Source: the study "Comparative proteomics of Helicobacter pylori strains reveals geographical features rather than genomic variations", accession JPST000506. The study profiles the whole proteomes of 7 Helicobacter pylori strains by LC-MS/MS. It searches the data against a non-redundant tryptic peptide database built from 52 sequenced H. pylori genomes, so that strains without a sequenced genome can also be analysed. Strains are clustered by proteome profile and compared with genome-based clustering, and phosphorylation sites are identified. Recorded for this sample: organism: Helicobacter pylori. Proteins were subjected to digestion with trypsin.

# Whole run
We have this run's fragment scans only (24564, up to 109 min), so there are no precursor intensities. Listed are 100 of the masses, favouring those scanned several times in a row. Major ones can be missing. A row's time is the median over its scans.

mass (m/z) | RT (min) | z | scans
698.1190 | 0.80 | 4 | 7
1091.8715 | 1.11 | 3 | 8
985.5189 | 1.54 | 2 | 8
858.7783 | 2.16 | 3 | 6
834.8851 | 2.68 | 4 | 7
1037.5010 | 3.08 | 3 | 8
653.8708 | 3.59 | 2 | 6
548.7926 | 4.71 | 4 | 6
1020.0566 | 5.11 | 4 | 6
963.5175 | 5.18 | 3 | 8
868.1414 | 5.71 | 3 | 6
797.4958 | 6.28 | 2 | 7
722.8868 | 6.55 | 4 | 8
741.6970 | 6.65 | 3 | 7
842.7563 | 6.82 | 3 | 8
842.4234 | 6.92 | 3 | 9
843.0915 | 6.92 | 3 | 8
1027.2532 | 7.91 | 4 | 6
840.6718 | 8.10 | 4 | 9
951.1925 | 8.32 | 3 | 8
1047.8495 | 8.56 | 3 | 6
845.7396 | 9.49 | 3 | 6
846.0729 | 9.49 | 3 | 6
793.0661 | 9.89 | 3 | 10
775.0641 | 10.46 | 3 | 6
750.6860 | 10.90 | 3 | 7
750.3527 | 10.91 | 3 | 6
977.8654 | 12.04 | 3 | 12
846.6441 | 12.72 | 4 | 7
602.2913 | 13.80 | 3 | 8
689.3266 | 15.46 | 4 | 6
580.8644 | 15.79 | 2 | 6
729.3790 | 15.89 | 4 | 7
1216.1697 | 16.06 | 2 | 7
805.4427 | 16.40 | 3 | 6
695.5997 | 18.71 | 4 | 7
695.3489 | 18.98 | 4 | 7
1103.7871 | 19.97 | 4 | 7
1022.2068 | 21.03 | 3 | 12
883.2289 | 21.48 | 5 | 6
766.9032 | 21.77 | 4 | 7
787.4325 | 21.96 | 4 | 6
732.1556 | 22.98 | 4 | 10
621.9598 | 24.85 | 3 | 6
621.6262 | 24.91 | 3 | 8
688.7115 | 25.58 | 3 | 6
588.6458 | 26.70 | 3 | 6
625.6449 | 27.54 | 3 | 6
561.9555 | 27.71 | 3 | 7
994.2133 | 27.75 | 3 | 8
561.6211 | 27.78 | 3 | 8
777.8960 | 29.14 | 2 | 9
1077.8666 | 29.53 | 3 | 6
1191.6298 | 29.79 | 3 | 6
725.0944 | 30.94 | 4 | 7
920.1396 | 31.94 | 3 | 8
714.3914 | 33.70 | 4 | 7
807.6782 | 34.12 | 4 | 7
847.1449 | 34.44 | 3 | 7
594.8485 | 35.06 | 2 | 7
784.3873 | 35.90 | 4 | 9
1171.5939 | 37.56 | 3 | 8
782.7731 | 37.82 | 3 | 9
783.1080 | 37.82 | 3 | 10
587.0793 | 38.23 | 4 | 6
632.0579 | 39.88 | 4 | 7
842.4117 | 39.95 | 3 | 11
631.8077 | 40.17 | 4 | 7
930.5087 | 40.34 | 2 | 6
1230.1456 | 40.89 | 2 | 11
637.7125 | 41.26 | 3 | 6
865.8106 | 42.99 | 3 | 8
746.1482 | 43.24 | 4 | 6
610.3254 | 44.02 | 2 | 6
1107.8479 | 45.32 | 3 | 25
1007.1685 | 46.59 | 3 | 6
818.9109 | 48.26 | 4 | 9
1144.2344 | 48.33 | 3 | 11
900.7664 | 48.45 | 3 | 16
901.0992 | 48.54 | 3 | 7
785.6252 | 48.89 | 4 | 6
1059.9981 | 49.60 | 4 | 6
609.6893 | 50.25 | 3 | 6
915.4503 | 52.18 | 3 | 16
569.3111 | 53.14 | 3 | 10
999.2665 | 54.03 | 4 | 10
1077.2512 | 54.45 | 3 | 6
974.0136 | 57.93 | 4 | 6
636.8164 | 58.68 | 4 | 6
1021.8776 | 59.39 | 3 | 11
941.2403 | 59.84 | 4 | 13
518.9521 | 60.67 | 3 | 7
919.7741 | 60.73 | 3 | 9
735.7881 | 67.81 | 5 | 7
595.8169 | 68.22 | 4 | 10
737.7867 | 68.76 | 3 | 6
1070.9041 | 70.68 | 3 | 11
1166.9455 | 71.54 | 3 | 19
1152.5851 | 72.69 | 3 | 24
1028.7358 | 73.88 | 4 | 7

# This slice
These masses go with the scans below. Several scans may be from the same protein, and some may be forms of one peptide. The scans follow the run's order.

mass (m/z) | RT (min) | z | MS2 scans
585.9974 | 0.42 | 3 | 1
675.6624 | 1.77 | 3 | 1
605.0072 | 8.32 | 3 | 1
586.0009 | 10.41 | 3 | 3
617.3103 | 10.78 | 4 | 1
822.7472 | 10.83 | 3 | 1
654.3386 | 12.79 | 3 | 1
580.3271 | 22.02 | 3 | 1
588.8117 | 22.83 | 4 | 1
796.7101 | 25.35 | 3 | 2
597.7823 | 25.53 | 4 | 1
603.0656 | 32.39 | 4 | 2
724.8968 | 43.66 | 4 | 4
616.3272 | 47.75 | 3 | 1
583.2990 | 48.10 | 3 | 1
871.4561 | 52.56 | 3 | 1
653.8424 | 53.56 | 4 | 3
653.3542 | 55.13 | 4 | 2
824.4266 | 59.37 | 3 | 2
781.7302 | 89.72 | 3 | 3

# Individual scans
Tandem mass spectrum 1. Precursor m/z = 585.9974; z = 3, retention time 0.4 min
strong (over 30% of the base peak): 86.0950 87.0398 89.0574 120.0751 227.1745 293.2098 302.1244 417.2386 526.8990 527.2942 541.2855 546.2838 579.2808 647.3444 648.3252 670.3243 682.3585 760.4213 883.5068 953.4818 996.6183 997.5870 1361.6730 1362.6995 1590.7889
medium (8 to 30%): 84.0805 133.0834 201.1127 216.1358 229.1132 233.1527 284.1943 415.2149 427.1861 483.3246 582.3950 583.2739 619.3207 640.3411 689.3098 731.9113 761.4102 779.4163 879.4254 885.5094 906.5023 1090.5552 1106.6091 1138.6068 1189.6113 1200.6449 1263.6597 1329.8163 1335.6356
Fragment annotation: {"y4": 417.2386, "y5 +E": 546.2838, "y6 +T": 647.3444, "y7 +I": 760.4213, "b5": 483.3246, "b6 +V": 582.3950, "b8 +WD": 883.5068, "GIL internal": 284.1943, "imm(K-NH3)": 84.0805, "imm(L/I)": 86.0950}
What it could be:
* KAGILVWDLITEVNGK (probable)
Source protein: a variant or close relative of HtrA (htrA, A0A5P6A791)

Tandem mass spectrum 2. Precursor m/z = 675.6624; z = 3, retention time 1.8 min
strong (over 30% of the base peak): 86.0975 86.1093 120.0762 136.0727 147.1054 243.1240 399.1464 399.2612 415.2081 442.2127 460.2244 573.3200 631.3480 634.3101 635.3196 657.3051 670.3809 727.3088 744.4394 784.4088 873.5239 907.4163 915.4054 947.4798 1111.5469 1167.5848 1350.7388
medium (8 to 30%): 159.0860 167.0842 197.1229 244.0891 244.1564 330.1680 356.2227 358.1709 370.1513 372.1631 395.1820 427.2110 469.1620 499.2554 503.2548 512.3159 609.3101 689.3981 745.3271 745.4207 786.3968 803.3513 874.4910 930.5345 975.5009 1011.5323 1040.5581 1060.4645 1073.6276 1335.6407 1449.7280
Fragment annotation: {"y5": 573.3200, "y6 +P": 670.3809, "y7 +N": 784.4088, "y8 +Y": 947.4798, "y10 +GY": 1167.5848, "b7": 745.3271, "b9 +IG": 915.4054, "b7-H2O": 727.3088, "b10-H2O": 1060.4645, "imm(L/I)": 86.0975}
What it could be:
* DGGWIESIGYYNPLSEPK (probable)
Source protein: Small ribosomal subunit protein bS16 (rpsP, P56023)

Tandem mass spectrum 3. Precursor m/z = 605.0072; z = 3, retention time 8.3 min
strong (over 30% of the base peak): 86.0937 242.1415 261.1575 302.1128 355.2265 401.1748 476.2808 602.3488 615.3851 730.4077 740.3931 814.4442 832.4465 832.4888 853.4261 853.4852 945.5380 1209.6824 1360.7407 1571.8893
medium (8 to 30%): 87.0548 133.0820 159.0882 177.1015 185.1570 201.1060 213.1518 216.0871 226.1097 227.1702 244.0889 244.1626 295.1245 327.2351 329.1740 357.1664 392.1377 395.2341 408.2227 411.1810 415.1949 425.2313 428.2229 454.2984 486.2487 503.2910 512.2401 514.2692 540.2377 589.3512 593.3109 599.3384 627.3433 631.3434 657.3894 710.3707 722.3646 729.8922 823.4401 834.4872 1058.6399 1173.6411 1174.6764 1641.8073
Fragment annotation: {"y4": 503.2910, "y5 +V": 602.3488, "y7 +TE": 832.4465, "y8 +I": 945.5380, "y9 +L": 1058.6399, "y10 +D": 1173.6411, "y12++ +VW": 729.8922, "y13 +L": 1571.8893, "b4": 355.2265, "b5 +V": 454.2984, "y7-H2O": 814.4442, "y7-NH3++": 408.2227, "y14-NH3++": 834.4872, "a4": 327.2351, "precursor-NH3+++": 599.3384, "WDL internal": 415.1949, "imm(L/I)": 86.0937, "imm(N)": 87.0548, "imm(W)": 159.0882}
What it could be:
* AGILVWDLITEVNGK[Carbamidomethyl]K (uncertain)
* AGILVWDLITEVNGKK[Carbamidomethyl] (outside chance)
Localization is not certain.
Source protein: a variant or close relative of HtrA (htrA, A0A5P6A791), if the peptide is right

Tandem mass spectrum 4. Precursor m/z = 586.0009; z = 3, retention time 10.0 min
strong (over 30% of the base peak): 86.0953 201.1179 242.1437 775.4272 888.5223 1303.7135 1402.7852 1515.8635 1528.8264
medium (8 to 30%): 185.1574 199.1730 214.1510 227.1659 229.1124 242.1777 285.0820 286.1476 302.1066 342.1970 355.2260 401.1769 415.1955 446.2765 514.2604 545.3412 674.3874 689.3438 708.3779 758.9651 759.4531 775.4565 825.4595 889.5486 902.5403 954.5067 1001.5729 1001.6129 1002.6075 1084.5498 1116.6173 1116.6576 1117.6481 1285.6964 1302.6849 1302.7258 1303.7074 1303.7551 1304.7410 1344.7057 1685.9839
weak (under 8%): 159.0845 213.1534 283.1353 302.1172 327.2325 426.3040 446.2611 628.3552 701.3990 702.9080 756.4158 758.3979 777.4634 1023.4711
Fragment annotation: {"y4": 446.2765, "y5 +V": 545.3412, "y6 +E": 674.3874, "y7 +T": 775.4272, "y8 +I": 888.5223, "y9 +L": 1001.6129, "y10 +D": 1116.6173, "y11 +W": 1302.6849, "y12++ +V": 701.3990, "y7-NH3": 758.3979, "y11-NH3": 1285.6964, "a3": 214.1510, "imm(L/I)": 86.0953}
What it could be:
* AGILVWDLITEVNGKK (secure)
Source protein: a variant or close relative of HtrA (htrA, A0A5P6A791)

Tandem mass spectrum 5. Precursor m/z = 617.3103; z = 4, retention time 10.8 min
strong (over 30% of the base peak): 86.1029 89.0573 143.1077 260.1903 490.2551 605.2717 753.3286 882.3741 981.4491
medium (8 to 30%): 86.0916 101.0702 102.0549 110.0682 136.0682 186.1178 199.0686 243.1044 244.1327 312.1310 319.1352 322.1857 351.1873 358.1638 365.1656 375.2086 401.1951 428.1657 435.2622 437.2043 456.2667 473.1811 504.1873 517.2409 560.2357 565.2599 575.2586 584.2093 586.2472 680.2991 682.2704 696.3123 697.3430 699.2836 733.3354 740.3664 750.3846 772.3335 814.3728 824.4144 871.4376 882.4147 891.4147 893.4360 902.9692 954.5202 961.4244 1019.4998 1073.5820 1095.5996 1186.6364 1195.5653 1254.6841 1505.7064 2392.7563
Fragment annotation: {"y4": 490.2551, "y5 +D": 605.2717, "y6 +Q": 733.3354, "y10": 1186.6364, "y17++": 954.5202, "b2 +NQ": 243.1044, "b13++": 697.3430, "y6-H2O++": 358.1638, "b7-H2O": 699.2836, "imm(Q)": 101.0702, "imm(E)": 102.0549}
What it could be:
* NQMNASAIEIAHLLLNQDDDLK (probable)
Source protein: Flagellar protein (DD751_06460, A0A496H262)

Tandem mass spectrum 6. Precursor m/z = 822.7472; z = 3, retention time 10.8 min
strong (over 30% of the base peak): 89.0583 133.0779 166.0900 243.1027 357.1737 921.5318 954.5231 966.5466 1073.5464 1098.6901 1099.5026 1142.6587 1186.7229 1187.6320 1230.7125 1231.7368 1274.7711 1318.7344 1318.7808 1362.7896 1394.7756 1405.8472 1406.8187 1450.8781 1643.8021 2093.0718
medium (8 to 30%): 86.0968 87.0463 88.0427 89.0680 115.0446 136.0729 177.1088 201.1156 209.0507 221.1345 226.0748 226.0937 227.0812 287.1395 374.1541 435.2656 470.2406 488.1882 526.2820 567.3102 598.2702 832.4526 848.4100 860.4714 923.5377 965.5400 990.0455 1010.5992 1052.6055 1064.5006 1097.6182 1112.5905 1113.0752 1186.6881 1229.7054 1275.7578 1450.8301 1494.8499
Fragment annotation: {"y9": 1073.5464, "y17++": 954.5231, "y18++ +A": 990.0455, "y19 +N": 2093.0718, "y20++ +M": 1112.5905, "b3 +NQM": 374.1541, "b4 +N": 488.1882, "imm(L/I)": 86.0968}
What it could be:
* NQMNASAIEIAHLLLNQDDDLK (uncertain)
Source protein: Flagellar protein (DD751_06460, A0A496H262), if the peptide is right

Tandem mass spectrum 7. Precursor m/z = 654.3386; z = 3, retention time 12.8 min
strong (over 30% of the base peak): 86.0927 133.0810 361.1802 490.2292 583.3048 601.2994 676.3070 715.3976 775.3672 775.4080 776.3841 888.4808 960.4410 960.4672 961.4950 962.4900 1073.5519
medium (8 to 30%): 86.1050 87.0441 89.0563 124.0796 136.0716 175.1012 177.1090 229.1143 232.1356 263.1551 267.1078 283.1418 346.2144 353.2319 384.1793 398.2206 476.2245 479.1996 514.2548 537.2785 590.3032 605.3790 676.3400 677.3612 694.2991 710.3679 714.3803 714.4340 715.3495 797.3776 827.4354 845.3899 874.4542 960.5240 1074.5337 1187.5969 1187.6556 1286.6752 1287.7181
Fragment annotation: {"y3 +EGR": 361.1802, "y4 +E": 490.2292, "y6 +SV": 676.3400, "y7 +V": 775.4080, "y8 +L": 888.4808, "y16++": 874.4542, "b5": 601.2994, "b6 +L": 714.3803, "b8 +MD": 960.4672, "b9 +L": 1073.5519, "b9++": 537.2785, "b5-H2O": 583.3048, "b7-H2O": 827.4354}
What it could be:
* [Carbamidomethyl]-RVNSSLMDLLVSVEEGR (uncertain)
Source protein: Outer membrane protein assembly factor BamA (bamA, O25369), if the peptide is right

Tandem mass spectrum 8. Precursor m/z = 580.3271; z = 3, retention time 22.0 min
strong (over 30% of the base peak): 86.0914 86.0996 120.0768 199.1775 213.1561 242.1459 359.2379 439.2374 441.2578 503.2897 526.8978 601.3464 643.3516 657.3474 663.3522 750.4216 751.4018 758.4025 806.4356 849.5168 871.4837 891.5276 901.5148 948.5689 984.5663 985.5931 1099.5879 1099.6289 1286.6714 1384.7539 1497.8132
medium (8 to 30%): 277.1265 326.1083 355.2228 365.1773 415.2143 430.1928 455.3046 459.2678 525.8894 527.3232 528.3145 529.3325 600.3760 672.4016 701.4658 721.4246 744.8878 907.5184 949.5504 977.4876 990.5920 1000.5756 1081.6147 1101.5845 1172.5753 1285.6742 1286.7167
Compared with scan 4, the neutral mass is about 17.02 Da lighter. Shifted by that mass: scan 4's y5 to 528.3145, y7 to 758.4025, y8 to 871.4837, y10 to 1099.5879, y11 to 1285.6742.
Fragment annotation: {"y5": 528.3145, "y6 +E": 657.3474, "y7 +T": 758.4025, "y8 +I": 871.4837, "y9 +L": 984.5663, "y10 +D": 1099.5879, "y11 +W": 1285.6742, "y11++": 643.3516, "y12 +V": 1384.7539, "y13 +L": 1497.8132, "b3 +AGI": 242.1459}
What it could be:
* AGILVWDLITEVN[Ammonia-loss]GKK (favoured)
Source protein: a variant or close relative of HtrA (htrA, A0A5P6A791), if the peptide is right

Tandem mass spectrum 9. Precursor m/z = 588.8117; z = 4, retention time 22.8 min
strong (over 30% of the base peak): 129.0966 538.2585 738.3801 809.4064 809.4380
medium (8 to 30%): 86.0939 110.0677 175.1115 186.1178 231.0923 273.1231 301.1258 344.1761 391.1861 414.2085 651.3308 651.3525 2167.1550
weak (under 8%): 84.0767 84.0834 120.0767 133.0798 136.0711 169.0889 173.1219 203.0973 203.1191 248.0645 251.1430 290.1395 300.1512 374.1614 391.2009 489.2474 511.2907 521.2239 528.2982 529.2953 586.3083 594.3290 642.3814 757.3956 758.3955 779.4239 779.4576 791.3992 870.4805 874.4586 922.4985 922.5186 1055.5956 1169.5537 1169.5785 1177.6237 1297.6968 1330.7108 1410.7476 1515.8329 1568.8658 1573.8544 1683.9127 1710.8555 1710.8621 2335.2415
Fragment annotation: {"y3 +TDR": 391.2009, "y4 +F": 538.2585, "y5 +L": 651.3525, "y6 +S": 738.3801, "y7 +A": 809.4064, "y8 +L": 922.4985, "y10 +SC[Carbamidomethyl]": 1169.5537, "y12 +IK": 1410.7476, "y14 +HY": 1710.8621, "y18": 2167.1550, "b5": 529.2953, "b6 +I": 642.3814, "b9 +HYI": 1055.5956, "b9++": 528.2982, "y2-NH3": 273.1231, "y3-NH3": 374.1614, "y7-H2O": 791.3992, "b5-H2O": 511.2907, "b15-H2O": 1683.9127, "IKSC[Carbamidomethyl] internal": 489.2474, "imm(L/I)": 86.0939}
What it could be:
* GKTELIHYIKSC[Carbamidomethyl]LASLFTDR (secure)
Source protein: Phosphoenolpyruvate synthase (ppsA, P56070)

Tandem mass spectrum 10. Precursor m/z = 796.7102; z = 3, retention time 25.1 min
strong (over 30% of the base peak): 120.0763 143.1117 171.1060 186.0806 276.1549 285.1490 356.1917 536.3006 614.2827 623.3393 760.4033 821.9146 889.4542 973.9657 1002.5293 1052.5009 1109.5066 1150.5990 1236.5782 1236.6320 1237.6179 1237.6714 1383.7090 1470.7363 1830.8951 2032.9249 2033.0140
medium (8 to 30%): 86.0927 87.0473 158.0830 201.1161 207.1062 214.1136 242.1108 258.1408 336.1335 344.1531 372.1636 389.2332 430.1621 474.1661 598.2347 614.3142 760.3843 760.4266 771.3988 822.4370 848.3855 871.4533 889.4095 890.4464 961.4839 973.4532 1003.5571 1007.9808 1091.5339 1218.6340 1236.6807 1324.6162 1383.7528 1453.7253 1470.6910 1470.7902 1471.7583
Fragment annotation: {"y2 +EK": 276.1549, "y3 +L": 389.2332, "y4 +F": 536.3006, "y5 +S": 623.3393, "y6 +H": 760.4033, "y7 +E": 889.4542, "y8 +L": 1002.5293, "y10 +SF": 1236.6320, "y11 +F": 1383.7090, "y12 +S": 1470.7363, "y13++ +A": 771.3988, "y14++ +T": 821.9146, "y16 +GM": 1830.8951, "y17++ +D": 973.4532, "y18 +S": 2032.9249, "y19++ +A": 1052.5009, "y20++ +N": 1109.5066, "b4": 356.1917, "y2-H2O": 258.1408, "y10-H2O": 1218.6340, "y12-NH3": 1453.7253, "y18-H2O++": 1007.9808}
What it could be:
* AVNASDGMTASFSFLEHSFLEK (secure)
Source protein: GMP synthase [glutamine-hydrolyzing] (guaA, O25165)

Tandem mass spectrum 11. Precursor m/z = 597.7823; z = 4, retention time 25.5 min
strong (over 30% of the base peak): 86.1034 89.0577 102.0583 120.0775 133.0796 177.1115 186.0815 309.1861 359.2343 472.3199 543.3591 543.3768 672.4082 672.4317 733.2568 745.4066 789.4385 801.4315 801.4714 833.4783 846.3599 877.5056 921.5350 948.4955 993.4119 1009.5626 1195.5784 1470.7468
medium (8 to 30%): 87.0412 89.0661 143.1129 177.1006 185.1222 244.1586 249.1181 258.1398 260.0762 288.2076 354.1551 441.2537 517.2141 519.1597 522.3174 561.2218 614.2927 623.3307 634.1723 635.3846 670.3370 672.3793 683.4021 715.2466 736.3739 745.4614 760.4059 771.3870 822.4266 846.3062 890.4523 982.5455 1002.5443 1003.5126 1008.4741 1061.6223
The same neutral mass as scan 10, in a different charge state and at about the same time. Recurring here: that scan's y5, y6, y8, y12 and y13++.
Fragment annotation: {"y5": 623.3307, "y6 +H": 760.4059, "y8 +LE": 1002.5443, "y12": 1470.7468, "y13++ +A": 771.3870, "y2-H2O": 258.1398, "y18-NH3++": 1008.4741}
What it could be:
* AVNASDGMTASFSFLEHSFLEK (uncertain)
Source protein: GMP synthase [glutamine-hydrolyzing] (guaA, O25165), if the peptide is right

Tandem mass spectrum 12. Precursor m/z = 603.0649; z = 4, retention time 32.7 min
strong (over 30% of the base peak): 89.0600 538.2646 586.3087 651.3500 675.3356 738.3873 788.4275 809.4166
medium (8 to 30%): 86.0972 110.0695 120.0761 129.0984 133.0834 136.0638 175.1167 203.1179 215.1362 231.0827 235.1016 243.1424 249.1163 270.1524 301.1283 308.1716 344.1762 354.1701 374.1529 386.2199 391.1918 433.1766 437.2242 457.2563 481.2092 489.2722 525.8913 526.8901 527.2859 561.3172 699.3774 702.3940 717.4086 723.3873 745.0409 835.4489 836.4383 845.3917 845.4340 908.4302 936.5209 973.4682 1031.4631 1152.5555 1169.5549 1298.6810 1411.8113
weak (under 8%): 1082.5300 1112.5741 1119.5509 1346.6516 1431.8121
Fragment annotation: {"y1 +R": 175.1167, "y3 +TD": 391.1918, "y4 +F": 538.2646, "y5 +L": 651.3500, "y6 +S": 738.3873, "y7 +A": 809.4166, "y9 +C[Carbamidomethyl]L": 1082.5300, "y10 +S": 1169.5549, "b2 +[Carbamidomethyl]-GK": 243.1424, "b5 +TEL": 586.3087, "b14++": 836.4383, "b16++ +SL": 936.5209, "y10-NH3": 1152.5555, "imm(L/I)": 86.0972, "imm(H)": 110.0695}
What it could be:
* [Carbamidomethyl]-GKTELIHYIKSC[Carbamidomethyl]LASLFTDR (outside chance)
* GKTELIH[Carbamidomethyl]YIKSC[Carbamidomethyl]LASLFTDR (outside chance)
* GKTE[Carbamidomethyl]LIHYIKSC[Carbamidomethyl]LASLFTDR (outside chance)
* GK[Carbamidomethyl]TELIHYIKSC[Carbamidomethyl]LASLFTDR (outside chance)
Localization is not certain.
Source protein: Phosphoenolpyruvate synthase (ppsA, P56070), if the peptide is right

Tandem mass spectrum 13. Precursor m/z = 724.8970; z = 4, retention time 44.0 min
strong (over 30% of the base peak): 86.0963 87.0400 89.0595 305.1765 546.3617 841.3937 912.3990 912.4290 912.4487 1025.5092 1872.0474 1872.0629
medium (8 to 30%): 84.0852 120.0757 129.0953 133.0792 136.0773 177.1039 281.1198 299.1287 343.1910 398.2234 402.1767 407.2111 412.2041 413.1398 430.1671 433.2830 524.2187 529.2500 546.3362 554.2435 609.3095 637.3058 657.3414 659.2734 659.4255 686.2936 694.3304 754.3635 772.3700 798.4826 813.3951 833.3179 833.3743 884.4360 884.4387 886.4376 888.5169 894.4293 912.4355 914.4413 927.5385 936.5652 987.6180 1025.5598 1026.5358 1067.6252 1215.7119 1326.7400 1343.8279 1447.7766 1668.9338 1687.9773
Fragment annotation: {"y3 +TGK": 305.1765, "y4 +K": 433.2830, "y5 +I": 546.3617, "y9": 987.6180, "y11 +DI": 1215.7119, "y12 +K": 1343.8279, "y15 +NMV": 1687.9773, "y17 +PS": 1872.0629, "b6": 524.2187, "b7 +I": 637.3058, "b8 +G": 694.3304, "b9 +F": 841.3937, "b10 +A": 912.4290, "b11 +I": 1025.5092, "y17-H2O++": 927.5385, "b10-H2O": 894.4293, "a7": 609.3095, "a9": 813.3951, "a10": 884.4360, "PSNMVK internal": 657.3414, "imm(L/I)": 86.0963}
What it could be:
* TGGNHGIGFAIPSNMVKDIVTQLIKTGK (probable)
Source protein: HtrA (htrA, A0A5P6A791)

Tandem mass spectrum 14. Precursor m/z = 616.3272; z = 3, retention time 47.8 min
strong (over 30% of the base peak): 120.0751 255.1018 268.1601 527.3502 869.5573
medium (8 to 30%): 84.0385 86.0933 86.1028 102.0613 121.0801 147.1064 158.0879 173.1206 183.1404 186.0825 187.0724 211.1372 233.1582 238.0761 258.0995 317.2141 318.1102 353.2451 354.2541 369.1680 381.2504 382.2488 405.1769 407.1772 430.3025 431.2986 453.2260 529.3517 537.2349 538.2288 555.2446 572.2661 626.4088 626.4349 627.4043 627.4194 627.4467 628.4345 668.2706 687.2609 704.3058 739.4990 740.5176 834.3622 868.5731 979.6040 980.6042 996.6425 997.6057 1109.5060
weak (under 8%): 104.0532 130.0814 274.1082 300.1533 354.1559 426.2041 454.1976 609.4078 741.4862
Fragment annotation: {"y3 +GIK": 317.2141, "y4 +I": 430.3025, "y5 +P": 527.3502, "y6 +V": 626.4349, "y7 +L": 739.4990, "b2 +N[Deamidated]A": 187.0724, "b3 +S": 274.1082, "b7": 704.3058, "y6-NH3": 609.4078, "b5-H2O": 426.2041, "b6-H2O": 555.2446, "b7-NH3": 687.2609, "GEM internal": 318.1102, "PIGI internal": 381.2504, "FQE internal": 405.1769, "MFQ internal": 407.1772, "imm(M)": 104.0532}
What it could be:
* N[Deamidated]ASIGEMFQELVPIGIK (probable)
* NASIGEMFQ[Deamidated]ELVPIGIK (outside chance)
* NASIGEMFQELVPIGIK at M+1 (outside chance)
Source protein: Phosphoenolpyruvate synthase (ppsA, P56070)

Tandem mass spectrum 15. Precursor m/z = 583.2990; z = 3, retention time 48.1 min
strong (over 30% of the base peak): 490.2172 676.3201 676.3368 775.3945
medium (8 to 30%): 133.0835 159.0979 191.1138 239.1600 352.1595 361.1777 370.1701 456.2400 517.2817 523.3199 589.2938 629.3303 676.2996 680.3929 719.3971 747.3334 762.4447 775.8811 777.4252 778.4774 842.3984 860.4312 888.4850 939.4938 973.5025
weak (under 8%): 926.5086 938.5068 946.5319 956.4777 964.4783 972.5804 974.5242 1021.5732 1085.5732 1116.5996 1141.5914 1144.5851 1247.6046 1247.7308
Fragment annotation: {"y3 +EGR": 361.1777, "y4 +E": 490.2172, "y5 +V": 589.2938, "y6 +S": 676.3201, "y7 +V": 775.3945, "y8 +L": 888.4850, "y10 +DL": 1116.5996, "b7": 747.3334, "b8 +L": 860.4312, "b9 +L": 973.5025, "b4-H2O": 370.1701, "b8-H2O": 842.3984, "b9-NH3": 956.4777, "b11-H2O": 1141.5914}
What it could be:
* VNSSLMDLLVSVEEGR (secure)
Source protein: Outer membrane protein assembly factor BamA (bamA, O25369)

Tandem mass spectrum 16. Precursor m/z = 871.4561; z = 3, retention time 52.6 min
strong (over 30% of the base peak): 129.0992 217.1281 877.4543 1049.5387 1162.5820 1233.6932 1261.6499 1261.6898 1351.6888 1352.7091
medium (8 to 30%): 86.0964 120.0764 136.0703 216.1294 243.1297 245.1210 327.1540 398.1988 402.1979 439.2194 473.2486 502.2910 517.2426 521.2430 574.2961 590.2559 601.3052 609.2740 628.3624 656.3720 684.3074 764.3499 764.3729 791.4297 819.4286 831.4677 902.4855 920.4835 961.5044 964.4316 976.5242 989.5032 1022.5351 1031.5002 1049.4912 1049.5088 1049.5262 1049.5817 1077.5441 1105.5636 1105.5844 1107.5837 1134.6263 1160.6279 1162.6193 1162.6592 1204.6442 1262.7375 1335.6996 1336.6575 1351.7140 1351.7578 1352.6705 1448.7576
Fragment annotation: {"y4": 502.2910, "y7 +SIE": 831.4677, "y9 +FE": 1107.5837, "y11 +PF": 1351.6888, "b6": 656.3720, "b7 +Y": 819.4286, "b8 +T": 920.4835, "b9 +E": 1049.5262, "b10 +I": 1162.6193, "b11 +V": 1261.6898, "b8-H2O": 902.4855, "b9-H2O": 1031.5002, "PFFE internal": 521.2430, "imm(L/I)": 86.0964}
What it could be:
* LRESGIYTEIVPFFESIENIQK (probable)
Source protein: a variant or close relative of GMP synthase [glutamine-hydrolyzing] (guaA, O25165)

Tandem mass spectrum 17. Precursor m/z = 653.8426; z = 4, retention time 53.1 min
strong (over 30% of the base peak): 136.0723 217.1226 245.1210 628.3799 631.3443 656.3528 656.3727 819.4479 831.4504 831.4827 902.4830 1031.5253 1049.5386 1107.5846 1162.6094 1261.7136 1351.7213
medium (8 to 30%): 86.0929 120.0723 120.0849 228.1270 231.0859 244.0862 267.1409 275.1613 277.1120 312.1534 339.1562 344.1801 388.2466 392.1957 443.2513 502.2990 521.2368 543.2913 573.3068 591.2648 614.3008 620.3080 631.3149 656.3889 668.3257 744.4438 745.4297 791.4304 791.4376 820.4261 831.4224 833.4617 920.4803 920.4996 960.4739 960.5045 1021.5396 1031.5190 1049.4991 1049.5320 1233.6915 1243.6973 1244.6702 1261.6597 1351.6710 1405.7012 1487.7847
Same neutral mass as scan 16, in a different charge state and at about the same time. Recurring here: that scan's b7, b8, b9, b10, y4, y7, y9 and y11.
Fragment annotation: {"y4": 502.2990, "y5 +E": 631.3443, "y7 +SI": 831.4504, "y8 +E": 960.5045, "y9 +F": 1107.5846, "y11 +PF": 1351.6710, "b5": 543.2913, "b6 +I": 656.3727, "b7 +Y": 819.4479, "b8 +T": 920.4803, "b9 +E": 1049.5320, "b10 +I": 1162.6094, "b11 +V": 1261.6597, "b8-H2O": 902.4830, "b9-H2O": 1031.5190, "b10-NH3++": 573.3068, "b11-NH3": 1244.6702, "b13-H2O": 1487.7847, "a6": 628.3799, "a7": 791.4376, "a9": 1021.5396, "a11": 1233.6915, "TEI internal": 344.1801, "PFF internal": 392.1957, "TEIV internal": 443.2513, "PFFE internal": 521.2368}
What it could be:
* LRESGIYTEIVPFFESIENIQK (secure)
Source protein: a variant or close relative of GMP synthase [glutamine-hydrolyzing] (guaA, O25165)

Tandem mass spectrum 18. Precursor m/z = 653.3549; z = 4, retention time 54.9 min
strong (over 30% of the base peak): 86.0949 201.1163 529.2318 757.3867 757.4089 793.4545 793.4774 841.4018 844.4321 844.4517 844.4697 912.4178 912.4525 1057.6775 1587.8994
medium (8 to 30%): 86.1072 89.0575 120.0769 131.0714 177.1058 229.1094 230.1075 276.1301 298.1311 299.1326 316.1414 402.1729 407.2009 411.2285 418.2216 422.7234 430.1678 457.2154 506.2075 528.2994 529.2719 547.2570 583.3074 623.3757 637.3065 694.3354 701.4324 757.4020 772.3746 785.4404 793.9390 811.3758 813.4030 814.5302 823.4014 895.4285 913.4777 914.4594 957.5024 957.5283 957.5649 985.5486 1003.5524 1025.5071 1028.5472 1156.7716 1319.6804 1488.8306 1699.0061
Against scan 13, this peptide measures about 286.17 Da lighter. Recurring here: that scan's b7, b8, b9, b10 and b11. Moved by the same mass: that scan's y12 to 1057.6775 (y9 here).
Fragment annotation: {"y7": 814.5302, "y9 +KD": 1057.6775, "y13": 1488.8306, "y14++ +P": 793.4545, "y15 +I": 1699.0061, "b7": 637.3065, "b8 +G": 694.3354, "b9 +F": 841.4018, "b10 +A": 912.4178, "b11 +I": 1025.5071, "b6-H2O": 506.2075, "a9": 813.4030, "imm(L/I)": 86.0949}
What it could be:
* TGGNHGIGFAIPSNMVKDIVTQLIK (probable)
Source protein: HtrA (htrA, A0A5P6A791)
Apparently also in the isolation window: DLSIVLGSFAISPIEAAEK, charge 3, m/z 654.02; its peaks: y7 757.4089, b8 785.4404, y9 957.5283, b10 1003.5524, y13 1319.6804

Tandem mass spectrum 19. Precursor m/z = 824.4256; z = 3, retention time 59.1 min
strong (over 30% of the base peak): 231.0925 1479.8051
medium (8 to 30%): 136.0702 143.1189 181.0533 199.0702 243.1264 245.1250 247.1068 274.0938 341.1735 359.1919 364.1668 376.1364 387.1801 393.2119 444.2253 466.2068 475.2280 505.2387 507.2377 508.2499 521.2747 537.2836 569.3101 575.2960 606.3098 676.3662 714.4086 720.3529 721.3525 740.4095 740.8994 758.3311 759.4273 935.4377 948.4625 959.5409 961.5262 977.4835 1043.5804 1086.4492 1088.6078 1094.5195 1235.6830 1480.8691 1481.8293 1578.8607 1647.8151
Fragment annotation: {"y6": 759.4273, "y8 +SI": 959.5409, "y9 +E": 1088.6078, "y10 +F": 1235.6830, "y12 +PF": 1479.8051, "y12++": 740.4095, "y13 +V": 1578.8607, "y16++ +TEI": 961.5262, "b4": 387.1801, "b2-H2O": 199.0702}
What it could be:
* ESGIYTEIVPFFESIENIQKK (probable)
Source protein: a variant or close relative of GMP synthase [glutamine-hydrolyzing] (guaA, O25165)

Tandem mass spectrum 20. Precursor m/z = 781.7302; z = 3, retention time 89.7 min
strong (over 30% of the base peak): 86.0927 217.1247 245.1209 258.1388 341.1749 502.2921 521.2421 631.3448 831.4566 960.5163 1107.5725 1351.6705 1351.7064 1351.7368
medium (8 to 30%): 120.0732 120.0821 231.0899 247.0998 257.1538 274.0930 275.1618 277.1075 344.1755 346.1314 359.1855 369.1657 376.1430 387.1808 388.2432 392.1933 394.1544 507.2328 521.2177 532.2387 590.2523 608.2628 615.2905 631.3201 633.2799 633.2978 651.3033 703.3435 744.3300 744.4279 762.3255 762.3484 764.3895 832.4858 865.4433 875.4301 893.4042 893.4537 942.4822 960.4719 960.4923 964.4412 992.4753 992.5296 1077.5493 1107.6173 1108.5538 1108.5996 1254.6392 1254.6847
Relative to scan 19, the neutral mass is about 128.09 Da lighter. The peaks in common include that scan's b4. Shifted by that mass: scan 19's y6 to 631.3448 (y5 here), y8 to 831.4566 (y7 here), y10 to 1107.5725 (y9 here), y12 to 1351.7064 (y11 here).
Fragment annotation: {"y4": 502.2921, "y5 +E": 631.3448, "y6 +I": 744.4279, "y7 +S": 831.4566, "y8 +E": 960.4923, "y9 +F": 1107.5725, "y10 +F": 1254.6392, "y11 +P": 1351.7064, "b4": 387.1808, "b6 +YT": 651.3033, "b9 +EIV": 992.4753, "y8-H2O": 942.4822, "b5-H2O": 532.2387, "b6-H2O": 633.2799, "b7-H2O": 762.3255, "b8-H2O": 875.4301, "PFFE internal": 521.2421, "imm(F)": 120.0821}
What it could be:
* ESGIYTEIVPFFESIENIQK (secure)
Source protein: a variant or close relative of GMP synthase [glutamine-hydrolyzing] (guaA, O25165)

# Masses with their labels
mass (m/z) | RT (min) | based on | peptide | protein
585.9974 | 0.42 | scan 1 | KAGILVWDLITEVNGK | a variant or close relative of htrA
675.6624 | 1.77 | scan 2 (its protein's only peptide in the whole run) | DGGWIESIGYYNPLSEPK | rpsP (rests on one peptide)
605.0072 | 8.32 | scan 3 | AGILVWDLITEVNGK[Carbamidomethyl]K (only a guess) | a variant or close relative of htrA, if the peptide is right
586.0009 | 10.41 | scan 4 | AGILVWDLITEVNGKK | a variant or close relative of htrA
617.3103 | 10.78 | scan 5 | NQMNASAIEIAHLLLNQDDDLK | Flagellar protein (A0A496H262)
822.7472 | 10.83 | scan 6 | NQMNASAIEIAHLLLNQDDDLK (uncertain) | Flagellar protein (A0A496H262), if the peptide is right
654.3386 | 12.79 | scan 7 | [Carbamidomethyl]-RVNSSLMDLLVSVEEGR (uncertain) | bamA, if the peptide is right
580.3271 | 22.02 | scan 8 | AGILVWDLITEVN[Ammonia-loss]GKK (uncertain) | a variant or close relative of htrA, if the peptide is right
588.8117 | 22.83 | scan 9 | GKTELIHYIKSC[Carbamidomethyl]LASLFTDR | ppsA
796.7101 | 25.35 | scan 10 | AVNASDGMTASFSFLEHSFLEK | guaA
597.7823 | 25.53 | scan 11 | AVNASDGMTASFSFLEHSFLEK (uncertain) | guaA, if the peptide is right
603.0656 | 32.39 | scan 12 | [Carbamidomethyl]-GKTELIHYIKSC[Carbamidomethyl]LASLFTDR (only a guess) | ppsA, if the peptide is right
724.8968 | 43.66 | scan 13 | TGGNHGIGFAIPSNMVKDIVTQLIKTGK | htrA
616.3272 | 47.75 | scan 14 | N[Deamidated]ASIGEMFQELVPIGIK (modification uncertain) | ppsA
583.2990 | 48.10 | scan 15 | VNSSLMDLLVSVEEGR | bamA
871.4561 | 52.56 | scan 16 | LRESGIYTEIVPFFESIENIQK | a variant or close relative of guaA
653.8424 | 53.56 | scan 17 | LRESGIYTEIVPFFESIENIQK | a variant or close relative of guaA
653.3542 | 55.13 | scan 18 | TGGNHGIGFAIPSNMVKDIVTQLIK | htrA
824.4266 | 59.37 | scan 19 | ESGIYTEIVPFFESIENIQKK | a variant or close relative of guaA
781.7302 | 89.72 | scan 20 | ESGIYTEIVPFFESIENIQK | a variant or close relative of guaA

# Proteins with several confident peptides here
- Scans 1, 4, 13 and 18: 4 peptides of HtrA (htrA, A0A5P6A791) or of its close relatives. Scans 3 and 8 may belong here too.
- Scans 9 and 14: 2 peptides of Phosphoenolpyruvate synthase (ppsA, P56070). These scans cover residues 22-38 and 148-167 of its 812 residues. Scan 12 may belong here too.
- Scans 10, 16, 17, 19 and 20: 4 peptides of GMP synthase [glutamine-hydrolyzing] (guaA, O25165) or of its close relatives. Scan 11 may belong here too.